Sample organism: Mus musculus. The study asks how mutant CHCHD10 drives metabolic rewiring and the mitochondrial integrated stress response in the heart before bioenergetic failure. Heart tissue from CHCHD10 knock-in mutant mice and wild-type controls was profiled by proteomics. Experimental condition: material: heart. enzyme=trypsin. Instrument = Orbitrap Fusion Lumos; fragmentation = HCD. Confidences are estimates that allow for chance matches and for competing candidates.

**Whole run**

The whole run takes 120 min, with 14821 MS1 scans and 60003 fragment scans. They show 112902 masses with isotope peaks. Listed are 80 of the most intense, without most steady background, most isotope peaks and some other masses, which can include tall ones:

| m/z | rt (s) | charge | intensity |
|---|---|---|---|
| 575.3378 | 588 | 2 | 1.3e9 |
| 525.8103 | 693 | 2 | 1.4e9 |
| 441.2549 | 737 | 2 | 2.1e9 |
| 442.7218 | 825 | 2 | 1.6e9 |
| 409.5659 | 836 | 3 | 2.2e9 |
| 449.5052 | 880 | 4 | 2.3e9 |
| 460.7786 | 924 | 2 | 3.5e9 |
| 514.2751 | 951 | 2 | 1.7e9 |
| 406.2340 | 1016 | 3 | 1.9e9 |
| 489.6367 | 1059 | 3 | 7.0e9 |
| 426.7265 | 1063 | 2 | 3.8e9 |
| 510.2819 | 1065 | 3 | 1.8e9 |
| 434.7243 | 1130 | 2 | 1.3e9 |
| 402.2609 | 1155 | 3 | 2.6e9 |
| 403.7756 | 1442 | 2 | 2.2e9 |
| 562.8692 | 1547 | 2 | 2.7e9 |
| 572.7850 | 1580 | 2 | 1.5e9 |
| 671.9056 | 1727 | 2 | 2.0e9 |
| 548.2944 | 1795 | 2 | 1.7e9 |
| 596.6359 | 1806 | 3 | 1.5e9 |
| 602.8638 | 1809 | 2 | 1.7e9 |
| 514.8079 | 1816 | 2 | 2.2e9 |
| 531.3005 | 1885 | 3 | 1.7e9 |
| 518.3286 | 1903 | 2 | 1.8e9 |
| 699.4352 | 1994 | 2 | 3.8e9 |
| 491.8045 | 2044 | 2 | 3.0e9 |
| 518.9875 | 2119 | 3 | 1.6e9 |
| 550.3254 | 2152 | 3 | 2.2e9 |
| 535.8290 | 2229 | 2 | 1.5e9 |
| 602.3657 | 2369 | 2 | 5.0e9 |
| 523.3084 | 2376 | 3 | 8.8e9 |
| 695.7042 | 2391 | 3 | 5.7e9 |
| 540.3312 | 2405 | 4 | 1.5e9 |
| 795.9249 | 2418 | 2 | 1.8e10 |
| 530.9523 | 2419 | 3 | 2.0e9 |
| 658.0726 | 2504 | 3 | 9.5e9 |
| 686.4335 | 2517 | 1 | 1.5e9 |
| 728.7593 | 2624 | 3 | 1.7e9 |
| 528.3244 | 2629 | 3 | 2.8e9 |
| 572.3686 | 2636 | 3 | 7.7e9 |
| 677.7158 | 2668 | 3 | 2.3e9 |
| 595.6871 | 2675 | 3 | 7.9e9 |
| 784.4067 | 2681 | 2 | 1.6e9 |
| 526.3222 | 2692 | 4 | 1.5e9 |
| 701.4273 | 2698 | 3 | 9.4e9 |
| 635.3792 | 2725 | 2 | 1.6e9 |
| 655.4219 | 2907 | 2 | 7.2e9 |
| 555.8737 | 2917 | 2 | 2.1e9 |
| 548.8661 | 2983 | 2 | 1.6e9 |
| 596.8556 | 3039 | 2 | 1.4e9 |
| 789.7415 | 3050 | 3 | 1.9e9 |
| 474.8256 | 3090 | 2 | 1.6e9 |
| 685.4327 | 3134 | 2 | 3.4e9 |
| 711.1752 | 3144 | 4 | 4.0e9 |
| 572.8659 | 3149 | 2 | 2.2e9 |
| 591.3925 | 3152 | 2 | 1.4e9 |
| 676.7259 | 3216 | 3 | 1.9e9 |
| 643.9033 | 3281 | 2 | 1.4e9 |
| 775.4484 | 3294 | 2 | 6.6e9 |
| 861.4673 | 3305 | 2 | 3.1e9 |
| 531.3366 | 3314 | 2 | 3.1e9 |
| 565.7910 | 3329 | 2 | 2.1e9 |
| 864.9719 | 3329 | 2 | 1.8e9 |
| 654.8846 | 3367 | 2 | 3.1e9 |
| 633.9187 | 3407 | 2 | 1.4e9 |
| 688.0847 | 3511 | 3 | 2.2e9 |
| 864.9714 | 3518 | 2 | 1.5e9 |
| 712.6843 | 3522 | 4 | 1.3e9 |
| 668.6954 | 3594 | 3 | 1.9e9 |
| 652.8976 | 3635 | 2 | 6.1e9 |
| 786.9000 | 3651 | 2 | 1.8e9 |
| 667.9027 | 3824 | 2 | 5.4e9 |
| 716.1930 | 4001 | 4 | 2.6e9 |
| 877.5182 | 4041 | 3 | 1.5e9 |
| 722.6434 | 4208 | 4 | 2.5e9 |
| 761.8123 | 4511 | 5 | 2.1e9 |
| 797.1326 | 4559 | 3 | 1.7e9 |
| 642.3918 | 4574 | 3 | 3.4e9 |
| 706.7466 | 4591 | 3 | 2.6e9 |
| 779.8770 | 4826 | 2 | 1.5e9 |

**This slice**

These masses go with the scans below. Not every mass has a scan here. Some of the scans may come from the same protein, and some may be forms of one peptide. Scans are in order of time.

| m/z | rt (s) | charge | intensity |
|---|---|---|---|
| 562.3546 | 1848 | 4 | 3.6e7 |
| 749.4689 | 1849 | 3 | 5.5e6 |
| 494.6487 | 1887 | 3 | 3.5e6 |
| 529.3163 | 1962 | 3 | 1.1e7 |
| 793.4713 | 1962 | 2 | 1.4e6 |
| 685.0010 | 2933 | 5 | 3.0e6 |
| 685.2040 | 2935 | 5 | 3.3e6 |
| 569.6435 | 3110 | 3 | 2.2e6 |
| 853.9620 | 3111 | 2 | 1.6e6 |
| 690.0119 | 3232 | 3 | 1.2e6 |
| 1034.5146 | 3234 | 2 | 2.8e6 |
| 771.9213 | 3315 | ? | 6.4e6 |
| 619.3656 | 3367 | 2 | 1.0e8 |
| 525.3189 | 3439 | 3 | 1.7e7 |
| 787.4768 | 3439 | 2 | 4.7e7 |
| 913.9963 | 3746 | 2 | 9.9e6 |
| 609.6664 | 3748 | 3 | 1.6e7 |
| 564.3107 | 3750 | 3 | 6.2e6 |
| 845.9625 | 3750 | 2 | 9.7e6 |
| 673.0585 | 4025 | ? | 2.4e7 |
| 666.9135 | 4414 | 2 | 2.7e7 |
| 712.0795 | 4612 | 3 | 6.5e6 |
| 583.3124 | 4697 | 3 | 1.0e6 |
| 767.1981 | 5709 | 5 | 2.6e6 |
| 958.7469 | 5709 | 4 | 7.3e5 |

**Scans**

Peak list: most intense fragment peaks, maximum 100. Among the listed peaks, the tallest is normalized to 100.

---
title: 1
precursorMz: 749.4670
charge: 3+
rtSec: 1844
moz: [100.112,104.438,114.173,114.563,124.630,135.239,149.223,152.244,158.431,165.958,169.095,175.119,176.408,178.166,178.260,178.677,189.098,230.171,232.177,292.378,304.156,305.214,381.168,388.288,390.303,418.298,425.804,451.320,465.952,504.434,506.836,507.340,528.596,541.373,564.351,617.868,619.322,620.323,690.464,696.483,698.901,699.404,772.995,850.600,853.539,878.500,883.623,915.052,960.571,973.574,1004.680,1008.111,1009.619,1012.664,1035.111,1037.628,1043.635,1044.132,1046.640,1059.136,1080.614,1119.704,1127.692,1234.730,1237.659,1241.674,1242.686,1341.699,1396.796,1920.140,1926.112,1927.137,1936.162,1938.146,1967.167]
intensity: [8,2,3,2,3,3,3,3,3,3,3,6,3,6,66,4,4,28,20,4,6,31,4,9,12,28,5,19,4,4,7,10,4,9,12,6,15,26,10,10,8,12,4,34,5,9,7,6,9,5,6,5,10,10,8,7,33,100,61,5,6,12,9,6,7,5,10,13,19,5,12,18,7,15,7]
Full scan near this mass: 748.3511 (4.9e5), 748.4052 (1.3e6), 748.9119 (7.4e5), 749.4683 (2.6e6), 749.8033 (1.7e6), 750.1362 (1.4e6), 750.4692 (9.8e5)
Candidate: (+304.21)-IK(+304.21)PGDDEK(+304.21)K(+304.21) - 0.99
Source protein: Titin (Ttn, A2ASS6)
Fragment matches: 451.320 y1; 883.623 y2; 1012.664 y3; 506.836 y3²⁺; 1127.692 y4; 564.351 y4²⁺; 1396.796 y7; 698.901 y7²⁺; 915.052 y8²⁺; 418.298 b1; 850.600 b2; 425.804 b2²⁺; 1004.680 b4; 1119.704 b5; 1234.730 b6; 617.868 b6²⁺; 390.303 a1; 305.214 tag ion; 699.404 y7²⁺ iso1

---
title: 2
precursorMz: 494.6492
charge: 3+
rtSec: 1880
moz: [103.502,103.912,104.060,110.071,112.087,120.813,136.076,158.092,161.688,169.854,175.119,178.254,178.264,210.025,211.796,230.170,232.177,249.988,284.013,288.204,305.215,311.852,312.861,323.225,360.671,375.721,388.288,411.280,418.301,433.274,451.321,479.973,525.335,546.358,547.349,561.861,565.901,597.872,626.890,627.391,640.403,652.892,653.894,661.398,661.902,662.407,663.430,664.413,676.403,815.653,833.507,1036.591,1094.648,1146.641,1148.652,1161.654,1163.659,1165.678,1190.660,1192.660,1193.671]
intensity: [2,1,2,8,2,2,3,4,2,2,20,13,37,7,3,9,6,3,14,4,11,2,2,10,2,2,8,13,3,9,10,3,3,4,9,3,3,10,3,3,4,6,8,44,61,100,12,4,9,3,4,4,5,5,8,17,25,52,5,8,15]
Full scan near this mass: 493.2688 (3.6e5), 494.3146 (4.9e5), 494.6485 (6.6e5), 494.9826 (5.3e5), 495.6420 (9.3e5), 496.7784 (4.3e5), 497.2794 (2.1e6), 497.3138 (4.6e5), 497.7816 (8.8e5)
Candidate: (+304.21)-QIDK(+304.21)TLR - 0.90
Source protein: Titin (Ttn, A2ASS6)
Fragment matches: 175.119 y1; 288.204 y2; 411.280 y4²⁺; 525.335 y6²⁺; 433.274 b1; 546.358 b2; 547.349 b4²⁺; 597.872 b5²⁺; 158.092 y1-NH3; 112.087 immonium R-NH3; 305.215 tag ion

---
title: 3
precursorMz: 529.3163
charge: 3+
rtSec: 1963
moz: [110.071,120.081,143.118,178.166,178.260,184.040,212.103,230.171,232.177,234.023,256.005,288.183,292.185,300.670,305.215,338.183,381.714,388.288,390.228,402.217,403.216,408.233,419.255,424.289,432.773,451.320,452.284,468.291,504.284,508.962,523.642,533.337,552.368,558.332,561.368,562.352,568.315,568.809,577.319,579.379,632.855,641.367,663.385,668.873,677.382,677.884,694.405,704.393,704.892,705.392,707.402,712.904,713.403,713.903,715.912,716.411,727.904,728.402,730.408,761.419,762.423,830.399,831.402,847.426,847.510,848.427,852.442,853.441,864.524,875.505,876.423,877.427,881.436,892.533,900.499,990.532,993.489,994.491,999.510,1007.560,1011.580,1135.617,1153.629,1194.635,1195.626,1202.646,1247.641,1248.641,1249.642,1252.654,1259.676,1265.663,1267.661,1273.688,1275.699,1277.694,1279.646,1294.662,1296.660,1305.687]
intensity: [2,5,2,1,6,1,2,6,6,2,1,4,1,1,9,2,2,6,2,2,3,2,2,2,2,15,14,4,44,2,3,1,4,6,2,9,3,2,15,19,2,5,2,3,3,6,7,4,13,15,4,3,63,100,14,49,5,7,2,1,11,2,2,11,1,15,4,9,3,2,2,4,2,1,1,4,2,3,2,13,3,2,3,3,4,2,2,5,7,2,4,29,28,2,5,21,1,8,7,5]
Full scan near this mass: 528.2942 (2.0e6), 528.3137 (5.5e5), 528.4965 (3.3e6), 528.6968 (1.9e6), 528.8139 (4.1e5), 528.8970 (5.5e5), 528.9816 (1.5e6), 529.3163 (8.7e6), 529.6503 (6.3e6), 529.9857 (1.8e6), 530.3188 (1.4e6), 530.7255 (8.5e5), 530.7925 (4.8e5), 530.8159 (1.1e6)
Candidate: (+304.21)-NRFGIDQK(+304.21) - 0.99
Source protein: Titin (Ttn, A2ASS6)
Fragment matches: 451.320 y1; 579.379 y2; 694.405 y3; 1011.580 y6; 419.255 b1; 288.183 b2²⁺; 390.228 b4²⁺; 892.533 b5; 1007.560 b6; 504.284 b6²⁺; 1135.617 b7; 568.315 b7²⁺; 561.368 y2-H2O; 562.352 y2-NH3; 677.382 y3-NH3; 558.332 b2-NH3; 762.423 b4-NH3; 381.714 b4-NH3²⁺; 875.505 b5-NH3; 990.532 b6-NH3; 523.642 p-NH3³⁺; 120.081 immonium F; 305.215 tag ion

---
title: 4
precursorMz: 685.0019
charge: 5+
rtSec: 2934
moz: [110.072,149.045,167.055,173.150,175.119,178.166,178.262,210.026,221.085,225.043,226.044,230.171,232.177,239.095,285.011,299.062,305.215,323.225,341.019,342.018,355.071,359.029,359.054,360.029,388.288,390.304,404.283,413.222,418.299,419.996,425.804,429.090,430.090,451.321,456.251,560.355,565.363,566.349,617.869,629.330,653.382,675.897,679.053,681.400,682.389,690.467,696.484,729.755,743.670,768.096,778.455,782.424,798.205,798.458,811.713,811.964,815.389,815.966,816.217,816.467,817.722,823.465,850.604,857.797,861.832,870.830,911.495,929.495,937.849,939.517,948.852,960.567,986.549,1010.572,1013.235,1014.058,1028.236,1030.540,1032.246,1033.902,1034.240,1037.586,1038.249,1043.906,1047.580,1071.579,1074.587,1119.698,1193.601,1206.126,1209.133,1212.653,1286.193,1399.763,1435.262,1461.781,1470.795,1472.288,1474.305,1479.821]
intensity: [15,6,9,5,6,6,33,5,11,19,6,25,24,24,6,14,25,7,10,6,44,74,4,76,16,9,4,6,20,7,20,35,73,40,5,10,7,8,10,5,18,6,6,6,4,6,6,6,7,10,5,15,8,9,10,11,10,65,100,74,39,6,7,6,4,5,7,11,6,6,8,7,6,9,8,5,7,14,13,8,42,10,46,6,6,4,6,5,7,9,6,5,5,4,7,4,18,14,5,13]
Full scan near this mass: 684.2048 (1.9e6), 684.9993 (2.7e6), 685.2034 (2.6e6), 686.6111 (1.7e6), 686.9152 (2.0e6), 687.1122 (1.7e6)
Relative to scan 1, this peptide measures about 1174.59 Da heavier. Shared peaks include that scan's b1, b2, b2²⁺, b5, b6²⁺ and y1. Shifted by that mass, divided by the ion's charge: that scan's y7²⁺ to 1286.193 (y14²⁺ here).
Candidate: (+304.21)-IK(+304.21)PGDDEK(+304.21)K(+304.21)YTFESDK(+304.21) - 0.99
Source protein: Titin (Ttn, A2ASS6)
Fragment matches: 451.321 y1; 566.349 y2; 653.382 y3; 782.424 y4; 929.495 y5; 1030.540 y6; 1193.601 y7; 729.755 y10³⁺; 768.096 y11³⁺; 1286.193 y14²⁺; 857.797 y14³⁺; 418.299 b1; 850.604 b2; 425.804 b2²⁺; 1119.698 b5; 560.355 b5²⁺; 617.869 b6²⁺; 682.389 b7²⁺; 390.304 a1; 681.400 p-H2O⁵⁺; 305.215 tag ion

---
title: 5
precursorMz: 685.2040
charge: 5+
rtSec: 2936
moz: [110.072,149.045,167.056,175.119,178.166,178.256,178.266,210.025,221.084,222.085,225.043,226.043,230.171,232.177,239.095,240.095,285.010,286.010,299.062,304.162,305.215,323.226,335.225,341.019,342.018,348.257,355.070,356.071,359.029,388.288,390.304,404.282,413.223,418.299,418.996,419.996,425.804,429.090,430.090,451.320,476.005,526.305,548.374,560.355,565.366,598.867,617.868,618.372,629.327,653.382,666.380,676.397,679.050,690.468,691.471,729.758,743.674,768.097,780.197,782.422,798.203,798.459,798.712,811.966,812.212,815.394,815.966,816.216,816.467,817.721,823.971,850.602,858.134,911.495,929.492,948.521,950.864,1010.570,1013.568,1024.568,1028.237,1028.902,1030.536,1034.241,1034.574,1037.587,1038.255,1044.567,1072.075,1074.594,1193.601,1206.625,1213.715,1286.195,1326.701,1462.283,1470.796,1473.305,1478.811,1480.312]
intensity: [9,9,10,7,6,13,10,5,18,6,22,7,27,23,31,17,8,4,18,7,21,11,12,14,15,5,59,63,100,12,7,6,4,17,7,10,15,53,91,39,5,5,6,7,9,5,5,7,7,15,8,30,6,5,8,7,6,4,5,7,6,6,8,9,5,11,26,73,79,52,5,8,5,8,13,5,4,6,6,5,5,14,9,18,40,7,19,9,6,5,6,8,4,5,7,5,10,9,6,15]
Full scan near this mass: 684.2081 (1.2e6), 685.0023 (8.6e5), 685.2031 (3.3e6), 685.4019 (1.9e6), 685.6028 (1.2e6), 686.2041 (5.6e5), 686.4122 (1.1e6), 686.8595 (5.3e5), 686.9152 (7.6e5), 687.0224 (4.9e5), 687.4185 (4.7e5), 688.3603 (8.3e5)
Candidate: (+304.21)-IK(+304.21)PGDDEK(+304.21)K(+304.21)YTFESDK(+304.21) at M+1 - 0.90
Source protein: Titin (Ttn, A2ASS6)
Fragment matches: 451.320 y1; 653.382 y3; 782.422 y4; 929.492 y5; 1030.536 y6; 1193.601 y7; 729.758 y10³⁺; 768.097 y11³⁺; 1286.195 y14²⁺; 418.299 b1; 850.602 b2; 425.804 b2²⁺; 560.355 b5²⁺; 617.868 b6²⁺; 390.304 a1; 305.215 tag ion; 618.372 b6²⁺ iso1

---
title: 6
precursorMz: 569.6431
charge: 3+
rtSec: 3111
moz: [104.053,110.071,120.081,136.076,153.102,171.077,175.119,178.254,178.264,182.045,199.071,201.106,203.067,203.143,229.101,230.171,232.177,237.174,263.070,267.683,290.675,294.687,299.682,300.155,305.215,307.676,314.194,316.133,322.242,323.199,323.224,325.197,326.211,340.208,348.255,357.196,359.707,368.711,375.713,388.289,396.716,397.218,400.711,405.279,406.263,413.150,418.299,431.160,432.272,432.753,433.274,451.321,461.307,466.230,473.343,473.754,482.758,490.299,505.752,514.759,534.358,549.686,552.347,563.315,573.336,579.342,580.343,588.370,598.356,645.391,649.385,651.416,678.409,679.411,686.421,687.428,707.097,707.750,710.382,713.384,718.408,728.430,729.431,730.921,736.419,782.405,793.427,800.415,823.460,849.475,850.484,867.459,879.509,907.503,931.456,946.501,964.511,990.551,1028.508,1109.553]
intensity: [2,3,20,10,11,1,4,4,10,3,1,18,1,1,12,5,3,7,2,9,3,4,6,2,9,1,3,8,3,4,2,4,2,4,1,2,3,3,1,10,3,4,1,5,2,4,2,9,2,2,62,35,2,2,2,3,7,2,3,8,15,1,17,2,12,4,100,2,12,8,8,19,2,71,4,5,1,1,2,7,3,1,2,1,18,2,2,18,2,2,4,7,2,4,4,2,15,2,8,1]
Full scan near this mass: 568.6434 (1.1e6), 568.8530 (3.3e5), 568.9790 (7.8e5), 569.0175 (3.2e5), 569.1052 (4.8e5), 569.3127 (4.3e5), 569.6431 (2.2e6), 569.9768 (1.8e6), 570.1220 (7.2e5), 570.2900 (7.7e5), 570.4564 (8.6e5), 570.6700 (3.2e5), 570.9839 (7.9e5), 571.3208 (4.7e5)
Candidate: (+304.21)-QFVPMSDM(+15.99)K(+304.21) - 0.99
Source protein: Titin (Ttn, A2ASS6)
Fragment matches: 451.321 y1; 598.356 y2; 299.682 y2²⁺; 713.384 y3; 357.196 y3²⁺; 800.415 y4; 400.711 y4²⁺; 931.456 y5; 466.230 y5²⁺; 1028.508 y6; 514.759 y6²⁺; 433.274 b1; 580.343 b2; 679.411 b3; 907.503 b5; 534.358 y2-CH4SO; 267.683 y2-CH4SO²⁺; 649.385 y3-CH4SO; 325.197 y3-CH4SO²⁺; 736.419 y4-CH4SO; 782.405 y4-H2O; 368.711 y4-CH4SO²⁺; 867.459 y5-CH4SO; 964.511 y6-CH4SO; 482.758 y6-CH4SO²⁺; 505.752 y6-H2O²⁺; 563.315 b2-NH3; 405.279 a1; 552.347 a2; 651.416 a3; 879.509 a5; 201.106 internal-PM-CO; 203.067 internal-SD; 229.101 internal-PM; 263.070 internal-DM(+15.99); 316.133 internal-PMS; 431.160 internal-PMSD; 104.053 immonium M; 120.081 immonium F; 305.215 tag ion

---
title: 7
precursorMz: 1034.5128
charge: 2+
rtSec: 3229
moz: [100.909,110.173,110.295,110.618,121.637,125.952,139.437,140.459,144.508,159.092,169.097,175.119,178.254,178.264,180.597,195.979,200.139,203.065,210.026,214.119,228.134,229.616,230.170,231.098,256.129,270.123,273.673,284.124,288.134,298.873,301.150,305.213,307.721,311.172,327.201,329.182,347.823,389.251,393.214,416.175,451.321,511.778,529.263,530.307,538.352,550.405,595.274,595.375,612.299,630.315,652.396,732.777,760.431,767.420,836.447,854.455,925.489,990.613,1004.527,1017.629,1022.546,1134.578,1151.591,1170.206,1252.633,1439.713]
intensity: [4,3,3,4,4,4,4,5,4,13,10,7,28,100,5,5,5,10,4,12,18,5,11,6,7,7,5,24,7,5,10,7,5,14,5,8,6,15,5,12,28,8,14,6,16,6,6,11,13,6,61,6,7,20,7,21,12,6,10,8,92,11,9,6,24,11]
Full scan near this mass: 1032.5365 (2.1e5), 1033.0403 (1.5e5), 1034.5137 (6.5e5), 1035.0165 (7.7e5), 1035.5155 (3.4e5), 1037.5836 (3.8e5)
Candidate: DSVNLTWTEPASDGGSK(+304.21) - 0.99
Source protein: Titin (Ttn, A2ASS6)
Fragment matches: 451.321 y1; 538.352 y2; 595.375 y3; 652.396 y4; 767.420 y5; 854.455 y6; 925.489 y7; 1022.546 y8; 511.778 y8²⁺; 1151.591 y9; 1252.633 y10; 203.065 b2; 416.175 b4; 529.263 b5; 630.315 b6; 836.447 y6-H2O; 1004.527 y8-H2O; 284.124 b3-H2O; 612.299 b6-H2O; 169.097 internal-PA; 200.139 internal-NL-CO; 214.119 internal-VN; 228.134 internal-NL; 231.098 internal-TE; 256.129 internal-PAS; 270.123 internal-TW-H2O; 288.134 internal-TW; 301.150 internal-SVN; 311.172 internal-NLT-H2O; 327.201 internal-VNL; 329.182 internal-NLT; 159.092 immonium W; 305.213 tag ion

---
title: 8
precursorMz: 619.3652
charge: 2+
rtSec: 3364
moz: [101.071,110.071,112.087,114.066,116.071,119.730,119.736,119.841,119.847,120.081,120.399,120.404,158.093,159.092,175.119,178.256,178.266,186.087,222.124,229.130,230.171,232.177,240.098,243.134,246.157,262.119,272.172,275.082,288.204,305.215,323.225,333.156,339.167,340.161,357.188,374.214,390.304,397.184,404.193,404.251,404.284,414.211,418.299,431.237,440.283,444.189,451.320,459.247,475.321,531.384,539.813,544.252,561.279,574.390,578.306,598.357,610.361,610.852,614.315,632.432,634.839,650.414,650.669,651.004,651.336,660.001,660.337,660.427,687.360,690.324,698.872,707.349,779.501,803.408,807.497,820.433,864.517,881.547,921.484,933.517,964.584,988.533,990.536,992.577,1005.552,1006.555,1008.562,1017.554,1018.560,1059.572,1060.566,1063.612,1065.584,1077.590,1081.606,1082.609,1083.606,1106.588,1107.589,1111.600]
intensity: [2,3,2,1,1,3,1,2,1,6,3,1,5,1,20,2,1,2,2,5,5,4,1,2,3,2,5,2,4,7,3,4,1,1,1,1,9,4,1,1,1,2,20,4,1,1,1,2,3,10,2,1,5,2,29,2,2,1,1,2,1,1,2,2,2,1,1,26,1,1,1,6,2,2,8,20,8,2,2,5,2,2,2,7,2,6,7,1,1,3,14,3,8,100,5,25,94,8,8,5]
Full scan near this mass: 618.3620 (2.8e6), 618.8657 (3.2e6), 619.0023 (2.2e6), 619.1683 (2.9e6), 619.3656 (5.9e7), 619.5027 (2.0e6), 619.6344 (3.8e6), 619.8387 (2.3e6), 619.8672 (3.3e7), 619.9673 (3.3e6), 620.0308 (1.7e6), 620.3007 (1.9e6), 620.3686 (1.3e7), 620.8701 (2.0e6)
Candidate: (+304.21)-IIEFGQAR - 0.99
Source protein: Titin (Ttn, A2ASS6)
Fragment matches: 175.119 y1; 246.157 y2; 374.214 y3; 431.237 y4; 578.306 y5; 707.349 y6; 820.433 y7; 418.299 b1; 531.384 b2; 660.427 b3; 807.497 b4; 864.517 b5; 992.577 b6; 1063.612 b7; 158.093 y1-NH3; 229.130 y2-NH3; 357.188 y3-NH3; 414.211 y4-NH3; 561.279 y5-NH3; 690.324 y6-NH3; 803.408 y7-NH3; 390.304 a1; 632.432 a3; 779.501 a4; 964.584 a6; 610.361 p-H2O²⁺; 610.852 p-NH3²⁺; 333.156 internal-FGQ; 404.193 internal-FGQA; 101.071 immonium Q; 112.087 immonium R-NH3; 120.081 immonium F; 305.215 tag ion

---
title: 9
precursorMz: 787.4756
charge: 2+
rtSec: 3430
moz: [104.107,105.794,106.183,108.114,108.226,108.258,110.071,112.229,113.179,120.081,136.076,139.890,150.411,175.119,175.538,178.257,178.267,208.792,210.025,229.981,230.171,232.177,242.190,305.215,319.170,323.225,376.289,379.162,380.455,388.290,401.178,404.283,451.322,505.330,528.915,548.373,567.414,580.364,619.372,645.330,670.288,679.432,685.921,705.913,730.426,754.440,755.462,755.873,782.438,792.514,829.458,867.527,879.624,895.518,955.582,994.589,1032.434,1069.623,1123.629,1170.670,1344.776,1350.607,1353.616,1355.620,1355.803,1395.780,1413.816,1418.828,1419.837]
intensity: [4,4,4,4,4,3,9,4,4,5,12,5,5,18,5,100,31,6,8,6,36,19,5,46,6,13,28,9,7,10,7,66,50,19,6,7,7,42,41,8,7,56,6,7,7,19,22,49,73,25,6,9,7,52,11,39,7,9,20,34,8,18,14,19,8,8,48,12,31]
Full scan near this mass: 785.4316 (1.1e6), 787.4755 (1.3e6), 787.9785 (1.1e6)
Candidate: (+304.21)-VTNYIVEK(+304.21) - 0.99
Source protein: Titin (Ttn, A2ASS6)
Fragment matches: 451.322 y1; 580.364 y2; 679.432 y3; 792.514 y4; 955.582 y5; 1069.623 y6; 1170.670 y7; 404.283 b1; 505.330 b2; 619.372 b3; 782.438 b4; 895.518 b5; 994.589 b6; 1123.629 b7; 376.289 a1; 754.440 a4; 867.527 a5; 379.162 internal-TNY; 136.076 immonium Y; 305.215 tag ion

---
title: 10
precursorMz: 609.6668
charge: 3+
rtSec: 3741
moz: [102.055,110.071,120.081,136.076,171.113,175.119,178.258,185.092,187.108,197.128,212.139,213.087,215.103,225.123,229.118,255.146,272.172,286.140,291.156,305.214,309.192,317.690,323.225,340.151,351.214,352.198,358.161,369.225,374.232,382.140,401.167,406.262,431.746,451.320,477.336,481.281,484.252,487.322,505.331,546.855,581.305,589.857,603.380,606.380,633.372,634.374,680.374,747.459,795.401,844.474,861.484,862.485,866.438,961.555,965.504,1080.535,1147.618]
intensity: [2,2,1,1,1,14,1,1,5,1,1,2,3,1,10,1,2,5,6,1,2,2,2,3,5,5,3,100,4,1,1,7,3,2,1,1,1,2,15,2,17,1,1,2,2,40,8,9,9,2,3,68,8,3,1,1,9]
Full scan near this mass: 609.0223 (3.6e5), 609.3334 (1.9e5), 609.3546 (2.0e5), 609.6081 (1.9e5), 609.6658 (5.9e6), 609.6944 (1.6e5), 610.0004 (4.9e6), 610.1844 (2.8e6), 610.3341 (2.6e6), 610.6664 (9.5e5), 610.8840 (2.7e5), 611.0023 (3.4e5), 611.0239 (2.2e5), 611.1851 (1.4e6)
Candidate: (+304.21)-TVELDVADVPDPPR - 0.99
Source protein: Titin (Ttn, A2ASS6)
Fragment matches: 175.119 y1; 272.172 y2; 369.225 y3; 484.252 y4; 581.305 y5; 291.156 y5²⁺; 680.374 y6; 795.401 y7; 866.438 y8; 965.504 y9; 1080.535 y10; 406.262 b1; 505.331 b2; 634.374 b3; 747.459 b4; 862.485 b5; 961.555 b6; 1147.618 b8; 255.146 y2-NH3; 351.214 y3-H2O; 352.198 y3-NH3; 487.322 b2-H2O; 844.474 b5-H2O; 477.336 a2; 606.380 a3; 171.113 internal-VA; 185.092 internal-PD-CO; 187.108 internal-DV-CO; 197.128 internal-VP; 213.087 internal-PD; 215.103 internal-DV; 229.118 internal-VE; 286.140 internal-DVA; 340.151 internal-ELD-H2O; 358.161 internal-ELD; 401.167 internal-DVAD; 102.055 immonium E; 305.214 tag ion

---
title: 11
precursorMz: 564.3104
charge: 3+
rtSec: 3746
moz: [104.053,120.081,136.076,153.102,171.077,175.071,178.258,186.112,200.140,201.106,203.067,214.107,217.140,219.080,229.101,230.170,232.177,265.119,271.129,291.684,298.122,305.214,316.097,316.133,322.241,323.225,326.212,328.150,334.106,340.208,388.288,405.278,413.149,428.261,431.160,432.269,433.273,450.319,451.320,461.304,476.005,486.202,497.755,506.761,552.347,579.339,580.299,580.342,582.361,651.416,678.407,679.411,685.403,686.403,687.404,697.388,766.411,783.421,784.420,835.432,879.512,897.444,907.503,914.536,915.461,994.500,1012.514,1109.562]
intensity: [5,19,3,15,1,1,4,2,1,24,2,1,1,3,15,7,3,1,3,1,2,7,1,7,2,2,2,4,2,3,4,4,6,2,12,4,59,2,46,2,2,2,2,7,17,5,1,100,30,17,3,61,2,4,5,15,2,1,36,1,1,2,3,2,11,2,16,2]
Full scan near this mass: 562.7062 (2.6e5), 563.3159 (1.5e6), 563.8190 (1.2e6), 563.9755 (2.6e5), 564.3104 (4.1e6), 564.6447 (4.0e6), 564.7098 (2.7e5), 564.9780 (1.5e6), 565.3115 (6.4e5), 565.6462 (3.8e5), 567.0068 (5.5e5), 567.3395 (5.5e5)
Relative to scan 6, this peptide measures about 16.00 Da lighter. Recurring here: scan 6's b1, b2, b3, b5 and y1. Shifted by that mass, divided by the ion's charge: that scan's y2 to 582.361, y2²⁺ to 291.684, y3 to 697.388, y4 to 784.420, y5 to 915.461.
Candidate: (+304.21)-QFVPMSDMK(+304.21) - 0.99
Source protein: Titin (Ttn, A2ASS6)
Fragment matches: 451.320 y1; 582.361 y2; 291.684 y2²⁺; 697.388 y3; 784.420 y4; 915.461 y5; 1012.514 y6; 506.761 y6²⁺; 433.273 b1; 580.342 b2; 679.411 b3; 907.503 b5; 1109.562 b7; 766.411 y4-H2O; 897.444 y5-H2O; 994.500 y6-H2O; 497.755 y6-H2O²⁺; 405.278 a1; 552.347 a2; 651.416 a3; 879.512 a5; 175.071 internal-SD-CO; 201.106 internal-PM-CO; 203.067 internal-SD; 219.080 internal-MS; 229.101 internal-PM; 298.122 internal-PMS-H2O; 316.097 internal-MSD-H2O; 316.133 internal-PMS; 334.106 internal-MSD; 431.160 internal-PMSD; 104.053 immonium M; 120.081 immonium F; 305.214 tag ion

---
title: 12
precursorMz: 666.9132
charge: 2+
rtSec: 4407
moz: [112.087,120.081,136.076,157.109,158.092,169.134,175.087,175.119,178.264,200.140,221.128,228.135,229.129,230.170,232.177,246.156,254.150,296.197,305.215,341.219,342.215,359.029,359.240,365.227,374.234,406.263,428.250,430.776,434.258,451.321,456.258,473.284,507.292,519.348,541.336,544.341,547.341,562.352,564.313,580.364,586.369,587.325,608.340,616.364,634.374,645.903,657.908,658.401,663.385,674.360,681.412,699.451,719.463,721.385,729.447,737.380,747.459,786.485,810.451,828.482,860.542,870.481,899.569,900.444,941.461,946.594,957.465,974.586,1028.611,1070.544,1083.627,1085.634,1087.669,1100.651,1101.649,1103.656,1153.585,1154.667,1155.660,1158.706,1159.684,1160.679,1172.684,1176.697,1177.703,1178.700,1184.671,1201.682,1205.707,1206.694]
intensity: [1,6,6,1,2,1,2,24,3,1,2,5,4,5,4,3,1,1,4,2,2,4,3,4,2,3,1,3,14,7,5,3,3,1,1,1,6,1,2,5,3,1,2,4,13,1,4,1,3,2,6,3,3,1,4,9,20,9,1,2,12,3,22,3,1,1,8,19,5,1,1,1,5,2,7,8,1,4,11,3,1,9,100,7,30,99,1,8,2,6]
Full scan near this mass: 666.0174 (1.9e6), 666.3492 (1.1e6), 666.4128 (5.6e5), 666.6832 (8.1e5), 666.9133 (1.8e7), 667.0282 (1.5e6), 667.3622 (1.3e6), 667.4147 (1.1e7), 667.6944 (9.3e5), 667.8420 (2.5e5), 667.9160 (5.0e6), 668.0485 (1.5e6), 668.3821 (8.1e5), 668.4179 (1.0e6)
Candidate: (+304.21)-EISILNIAR - 0.99
Source protein: Titin (Ttn, A2ASS6)
Fragment matches: 175.119 y1; 246.156 y2; 359.240 y3; 473.284 y4; 586.369 y5; 699.451 y6; 786.485 y7; 899.569 y8; 434.258 b1; 547.341 b2; 634.374 b3; 747.459 b4; 860.542 b5; 974.586 b6; 1087.669 b7; 1158.706 b8; 157.109 y1-H2O; 158.092 y1-NH3; 229.129 y2-NH3; 342.215 y3-NH3; 456.258 y4-NH3; 616.364 b3-H2O; 729.447 b4-H2O; 406.263 a1; 519.348 a2; 719.463 a4; 946.594 a6; 657.908 p-H2O²⁺; 658.401 p-NH3²⁺; 341.219 internal-ILN; 428.250 internal-SILN; 112.087 immonium R-NH3; 305.215 tag ion
Probable second peptide in the scan: (+304.21)-MGAVFMDAPVSGGVGAAR (3+), giving 564.313 b3; 587.325 y7; 663.385 b4; 674.360 y8; 810.451 b5; 870.481 y10

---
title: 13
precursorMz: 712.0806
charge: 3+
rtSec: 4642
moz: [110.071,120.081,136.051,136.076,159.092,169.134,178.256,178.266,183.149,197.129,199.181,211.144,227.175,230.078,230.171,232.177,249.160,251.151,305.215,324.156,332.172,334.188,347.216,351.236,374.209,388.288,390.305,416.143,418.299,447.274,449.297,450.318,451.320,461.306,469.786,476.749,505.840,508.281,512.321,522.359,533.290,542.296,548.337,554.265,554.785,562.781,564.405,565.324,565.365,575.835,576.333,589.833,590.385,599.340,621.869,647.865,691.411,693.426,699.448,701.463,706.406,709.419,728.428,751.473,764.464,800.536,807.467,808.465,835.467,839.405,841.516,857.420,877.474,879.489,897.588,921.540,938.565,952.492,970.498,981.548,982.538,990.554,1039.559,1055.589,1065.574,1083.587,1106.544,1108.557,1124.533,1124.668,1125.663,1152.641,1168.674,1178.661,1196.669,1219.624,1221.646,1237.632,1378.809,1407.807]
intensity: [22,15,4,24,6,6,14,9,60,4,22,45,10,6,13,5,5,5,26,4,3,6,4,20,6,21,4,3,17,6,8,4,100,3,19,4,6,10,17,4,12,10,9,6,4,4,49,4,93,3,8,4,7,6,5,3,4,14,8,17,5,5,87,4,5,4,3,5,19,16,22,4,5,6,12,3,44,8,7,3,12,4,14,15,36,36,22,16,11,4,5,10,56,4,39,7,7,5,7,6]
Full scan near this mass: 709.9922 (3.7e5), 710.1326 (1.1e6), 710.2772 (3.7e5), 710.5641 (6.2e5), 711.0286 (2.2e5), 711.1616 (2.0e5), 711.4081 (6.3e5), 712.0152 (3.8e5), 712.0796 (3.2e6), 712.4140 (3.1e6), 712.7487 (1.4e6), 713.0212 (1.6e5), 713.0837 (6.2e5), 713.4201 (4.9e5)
Candidate: LLERPPEFTLPLYNK(+304.21) - 0.99
Source protein: Titin (Ttn, A2ASS6)
Fragment matches: 451.320 y1; 565.365 y2; 728.428 y3; 841.516 y4; 938.565 y5; 469.786 y5²⁺; 227.175 b2; 512.321 b4; 835.467 b7; 982.538 b8; 1083.587 b9; 542.296 b9²⁺; 1196.669 b10; 548.337 y2-NH3; 921.540 y5-NH3; 1065.574 b9-H2O; 533.290 b9-H2O²⁺; 1178.661 b10-H2O; 589.833 b10-H2O²⁺; 199.181 a2; 1055.589 a9; 1168.674 a10; 706.406 p-NH3³⁺; 183.149 internal-LP-CO; 211.144 internal-LP; 324.156 internal-PPE; 374.209 internal-PLY; 120.081 immonium F; 136.076 immonium Y; 305.215 tag ion

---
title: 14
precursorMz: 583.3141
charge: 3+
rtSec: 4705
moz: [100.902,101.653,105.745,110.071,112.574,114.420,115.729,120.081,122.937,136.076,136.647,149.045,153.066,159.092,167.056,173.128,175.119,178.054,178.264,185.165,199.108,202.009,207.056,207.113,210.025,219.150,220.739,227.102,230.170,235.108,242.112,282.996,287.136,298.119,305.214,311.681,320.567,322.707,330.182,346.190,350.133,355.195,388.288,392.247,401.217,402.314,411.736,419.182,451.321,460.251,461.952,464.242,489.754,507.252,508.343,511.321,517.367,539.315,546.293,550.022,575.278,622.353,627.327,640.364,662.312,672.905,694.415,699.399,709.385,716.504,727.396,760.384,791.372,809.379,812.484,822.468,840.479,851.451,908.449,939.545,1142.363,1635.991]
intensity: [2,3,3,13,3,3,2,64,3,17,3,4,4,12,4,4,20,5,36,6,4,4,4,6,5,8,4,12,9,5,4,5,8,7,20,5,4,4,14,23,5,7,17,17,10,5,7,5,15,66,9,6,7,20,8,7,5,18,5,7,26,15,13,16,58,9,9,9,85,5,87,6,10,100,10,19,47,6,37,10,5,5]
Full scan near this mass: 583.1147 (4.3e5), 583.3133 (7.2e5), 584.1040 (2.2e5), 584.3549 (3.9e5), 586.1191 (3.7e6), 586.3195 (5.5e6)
Candidate: (+304.21)-SFTSLVFSN(+0.98)GVER - 0.99
Source protein: Titin (Ttn, A2ASS6)
Fragment matches: 175.119 y1; 460.251 y4; 575.278 y5; 662.312 y6; 809.379 y7; 908.449 y8; 392.247 b1; 539.315 b2; 640.364 b3; 727.396 b4; 840.479 b5; 939.545 b6; 287.136 y2-NH3; 791.372 y7-H2O; 622.353 b3-H2O; 709.385 b4-H2O; 822.468 b5-H2O; 511.321 a2; 699.399 a4; 812.484 a5; 207.113 internal-FS-CO; 235.108 internal-FS; 350.133 internal-FSN(+0.98); 120.081 immonium F; 305.214 tag ion

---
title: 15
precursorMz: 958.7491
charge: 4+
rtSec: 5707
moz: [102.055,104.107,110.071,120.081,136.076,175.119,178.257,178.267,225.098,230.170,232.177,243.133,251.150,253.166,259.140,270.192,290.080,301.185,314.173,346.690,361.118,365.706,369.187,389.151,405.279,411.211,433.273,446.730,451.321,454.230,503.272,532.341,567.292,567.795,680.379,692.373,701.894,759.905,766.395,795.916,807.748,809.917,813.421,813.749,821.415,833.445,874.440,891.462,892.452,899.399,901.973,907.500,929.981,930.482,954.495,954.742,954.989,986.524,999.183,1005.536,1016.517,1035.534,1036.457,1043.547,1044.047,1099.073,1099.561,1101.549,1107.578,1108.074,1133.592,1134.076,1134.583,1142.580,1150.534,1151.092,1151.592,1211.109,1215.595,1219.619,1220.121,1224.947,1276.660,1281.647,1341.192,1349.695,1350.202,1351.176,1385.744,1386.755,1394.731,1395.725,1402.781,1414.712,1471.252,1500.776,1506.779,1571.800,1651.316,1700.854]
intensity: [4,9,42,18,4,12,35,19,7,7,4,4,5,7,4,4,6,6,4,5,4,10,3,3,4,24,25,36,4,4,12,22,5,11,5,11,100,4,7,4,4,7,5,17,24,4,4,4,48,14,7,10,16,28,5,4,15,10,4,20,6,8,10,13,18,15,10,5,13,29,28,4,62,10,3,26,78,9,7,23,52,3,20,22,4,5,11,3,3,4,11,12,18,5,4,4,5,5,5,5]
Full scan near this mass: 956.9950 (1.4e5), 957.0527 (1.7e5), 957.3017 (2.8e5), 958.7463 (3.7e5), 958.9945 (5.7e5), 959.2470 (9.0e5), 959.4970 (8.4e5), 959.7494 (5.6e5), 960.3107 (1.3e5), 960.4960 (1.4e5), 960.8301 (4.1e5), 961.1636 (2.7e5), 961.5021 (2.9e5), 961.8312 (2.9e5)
Candidate: (+304.21)-QVC(+57.02)EALEFLHSQNIGHFDIRPENIIYQTR - 0.99
Source protein: Titin (Ttn, A2ASS6)
Fragment matches: 175.119 y1; 567.292 y4; 680.379 y5; 907.500 y7; 1133.592 y9; 1402.781 y11; 701.894 y11²⁺; 929.981 y15²⁺; 986.524 y16²⁺; 1043.547 y17²⁺; 1107.578 y18²⁺; 1151.092 y19²⁺; 1219.619 y20²⁺; 813.421 y20³⁺; 1349.695 y22²⁺; 433.273 b1; 532.341 b2; 692.373 b3; 821.415 b4; 892.452 b5; 1005.536 b6; 1134.583 b7; 1281.647 b8; 1394.731 b9; 766.395 b10²⁺; 809.917 b11²⁺; 1215.595 b18²⁺; 259.140 y2-NH3; 1385.744 y11-NH3; 1500.776 y12-NH3; 1142.580 y19-NH3²⁺; 1211.109 y20-NH3²⁺; 874.440 b5-H2O; 1341.192 b20-H2O²⁺; 405.279 a1; 954.495 p-NH3⁴⁺; 225.098 internal-HS; 243.133 internal-LE; 251.150 internal-LH; 270.192 internal-IR; 290.080 internal-C(+57.02)E; 314.173 internal-EAL; 361.118 internal-C(+57.02)EA; 389.151 internal-VC(+57.02)E; 454.230 internal-PENI; 102.055 immonium E; 110.071 immonium H; 120.081 immonium F; 136.076 immonium Y; 930.482 y15²⁺ iso1; 954.742 p-NH3⁴⁺ iso1; 954.989 p-NH3⁴⁺ iso2; 1044.047 y17²⁺ iso1; 1108.074 y18²⁺ iso1; 1220.121 y20²⁺ iso1; 1350.202 y22²⁺ iso1; 1386.755 y11-NH3 iso1; 1395.725 b9 iso1

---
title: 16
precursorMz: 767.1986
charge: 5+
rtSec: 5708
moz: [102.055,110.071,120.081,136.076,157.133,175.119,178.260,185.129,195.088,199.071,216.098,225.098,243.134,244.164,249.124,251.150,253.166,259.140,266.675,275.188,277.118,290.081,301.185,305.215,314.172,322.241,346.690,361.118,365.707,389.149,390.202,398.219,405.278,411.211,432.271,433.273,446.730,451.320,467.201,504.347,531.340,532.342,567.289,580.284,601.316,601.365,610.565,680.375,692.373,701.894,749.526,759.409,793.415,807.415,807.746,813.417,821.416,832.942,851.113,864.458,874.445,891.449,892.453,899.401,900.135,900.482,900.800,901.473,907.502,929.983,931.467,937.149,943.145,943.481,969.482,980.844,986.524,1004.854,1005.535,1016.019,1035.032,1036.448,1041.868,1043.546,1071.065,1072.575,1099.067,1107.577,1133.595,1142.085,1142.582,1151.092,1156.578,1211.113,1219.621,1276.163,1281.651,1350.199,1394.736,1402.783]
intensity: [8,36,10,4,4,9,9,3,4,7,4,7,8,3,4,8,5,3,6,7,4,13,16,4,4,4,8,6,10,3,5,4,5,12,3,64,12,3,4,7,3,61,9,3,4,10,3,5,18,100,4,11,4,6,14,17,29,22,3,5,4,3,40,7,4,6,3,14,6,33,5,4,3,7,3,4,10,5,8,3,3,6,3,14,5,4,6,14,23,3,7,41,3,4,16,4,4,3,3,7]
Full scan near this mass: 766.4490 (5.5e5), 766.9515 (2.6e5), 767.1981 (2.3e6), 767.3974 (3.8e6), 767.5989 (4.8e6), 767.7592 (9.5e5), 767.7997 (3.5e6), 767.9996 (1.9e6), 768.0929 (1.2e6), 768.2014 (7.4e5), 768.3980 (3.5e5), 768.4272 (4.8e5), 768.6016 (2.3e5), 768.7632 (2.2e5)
Same neutral mass as scan 15, in a different charge state and at about the same time. Shared peaks include scan 15's y11²⁺, y15²⁺, y16²⁺, y17²⁺, y18²⁺, y19²⁺, y20²⁺ and y20³⁺.
Candidate: (+304.21)-QVC(+57.02)EALEFLHSQNIGHFDIRPENIIYQTR - 0.99
Source protein: Titin (Ttn, A2ASS6)
Fragment matches: 175.119 y1; 567.289 y4; 680.375 y5; 907.502 y7; 1133.595 y9; 1402.783 y11; 701.894 y11²⁺; 759.409 y12²⁺; 832.942 y13²⁺; 901.473 y14²⁺; 601.316 y14³⁺; 929.983 y15²⁺; 986.524 y16²⁺; 1043.546 y17²⁺; 1107.577 y18²⁺; 1151.092 y19²⁺; 1219.621 y20²⁺; 813.417 y20³⁺; 1276.163 y21²⁺; 851.113 y21³⁺; 900.135 y22³⁺; 943.145 y23³⁺; 980.844 y24³⁺; 433.273 b1; 532.342 b2; 692.373 b3; 821.416 b4; 892.453 b5; 1005.535 b6; 1281.651 b8; 1394.736 b9; 1016.019 b15²⁺; 1350.199 b20²⁺; 259.140 y2-NH3; 1035.032 y17-NH3²⁺; 1099.067 y18-NH3²⁺; 1142.085 y19-H2O²⁺; 1142.582 y19-NH3²⁺; 1211.113 y20-NH3²⁺; 874.445 b5-H2O; 405.278 a1; 504.347 a2; 793.415 a4; 864.458 a5; 157.133 internal-AL-CO; 185.129 internal-AL; 195.088 internal-GH; 216.098 internal-SQ; 225.098 internal-HS; 243.134 internal-LE; 249.124 internal-EF-CO; 251.150 internal-LH; 277.118 internal-EF; 290.081 internal-C(+57.02)E; 314.172 internal-EAL; 361.118 internal-C(+57.02)EA; 389.149 internal-VC(+57.02)E; 390.202 internal-LEF; 398.219 internal-FLH; 467.201 internal-HSQN; 102.055 immonium E; 110.071 immonium H; 120.081 immonium F; 136.076 immonium Y; 305.215 tag ion; 943.481 y23³⁺ iso1

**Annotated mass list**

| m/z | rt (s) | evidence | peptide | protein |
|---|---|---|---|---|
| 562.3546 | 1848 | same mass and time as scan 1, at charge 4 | (+304.21)-IK(+304.21)PGDDEK(+304.21)K(+304.21) | Ttn |
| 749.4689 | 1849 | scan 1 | (+304.21)-IK(+304.21)PGDDEK(+304.21)K(+304.21) | Ttn |
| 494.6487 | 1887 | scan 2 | (+304.21)-QIDK(+304.21)TLR | Ttn |
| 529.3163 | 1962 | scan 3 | (+304.21)-NRFGIDQK(+304.21) | Ttn |
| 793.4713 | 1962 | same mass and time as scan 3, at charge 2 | (+304.21)-NRFGIDQK(+304.21) | Ttn |
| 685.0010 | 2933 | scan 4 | (+304.21)-IK(+304.21)PGDDEK(+304.21)K(+304.21)YTFESDK(+304.21) | Ttn |
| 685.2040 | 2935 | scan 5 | (+304.21)-IK(+304.21)PGDDEK(+304.21)K(+304.21)YTFESDK(+304.21) at M+1 | Ttn |
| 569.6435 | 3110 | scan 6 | (+304.21)-QFVPMSDM(+15.99)K(+304.21) | Ttn |
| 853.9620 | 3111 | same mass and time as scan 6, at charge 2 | (+304.21)-QFVPMSDM(+15.99)K(+304.21) | Ttn |
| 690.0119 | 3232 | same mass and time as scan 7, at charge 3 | DSVNLTWTEPASDGGSK(+304.21) | Ttn |
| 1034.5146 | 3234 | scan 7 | DSVNLTWTEPASDGGSK(+304.21) | Ttn |
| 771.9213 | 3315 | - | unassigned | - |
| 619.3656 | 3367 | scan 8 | (+304.21)-IIEFGQAR | Ttn |
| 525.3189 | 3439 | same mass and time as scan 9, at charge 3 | (+304.21)-VTNYIVEK(+304.21) | Ttn |
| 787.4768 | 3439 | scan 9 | (+304.21)-VTNYIVEK(+304.21) | Ttn |
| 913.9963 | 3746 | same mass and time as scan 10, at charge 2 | (+304.21)-TVELDVADVPDPPR | Ttn |
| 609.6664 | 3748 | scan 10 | (+304.21)-TVELDVADVPDPPR | Ttn |
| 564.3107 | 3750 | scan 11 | (+304.21)-QFVPMSDMK(+304.21) | Ttn |
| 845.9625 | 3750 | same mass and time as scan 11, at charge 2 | (+304.21)-QFVPMSDMK(+304.21) | Ttn |
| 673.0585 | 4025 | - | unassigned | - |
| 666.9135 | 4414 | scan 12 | (+304.21)-EISILNIAR | Ttn |
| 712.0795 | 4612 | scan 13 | LLERPPEFTLPLYNK(+304.21) | Ttn |
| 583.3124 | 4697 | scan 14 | (+304.21)-SFTSLVFSN(+0.98)GVER | Ttn |
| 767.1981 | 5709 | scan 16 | (+304.21)-QVC(+57.02)EALEFLHSQNIGHFDIRPENIIYQTR | Ttn |
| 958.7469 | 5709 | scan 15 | (+304.21)-QVC(+57.02)EALEFLHSQNIGHFDIRPENIIYQTR | Ttn |

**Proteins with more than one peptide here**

- Scans 1, 2, 3, 4, 5, 6, 7, 8, 9, 10, 11, 12, 13, 14, 15 and 16: 13 peptides of Titin (Ttn, A2ASS6). These scans cover residues 32870-32882, 32894-32915, 32925-32949, 33084-33092, 33143-33171, 33178-33185, 33473-33487, 33518-33533, 33696-33702 and 33781-33789 of its 35213 residues.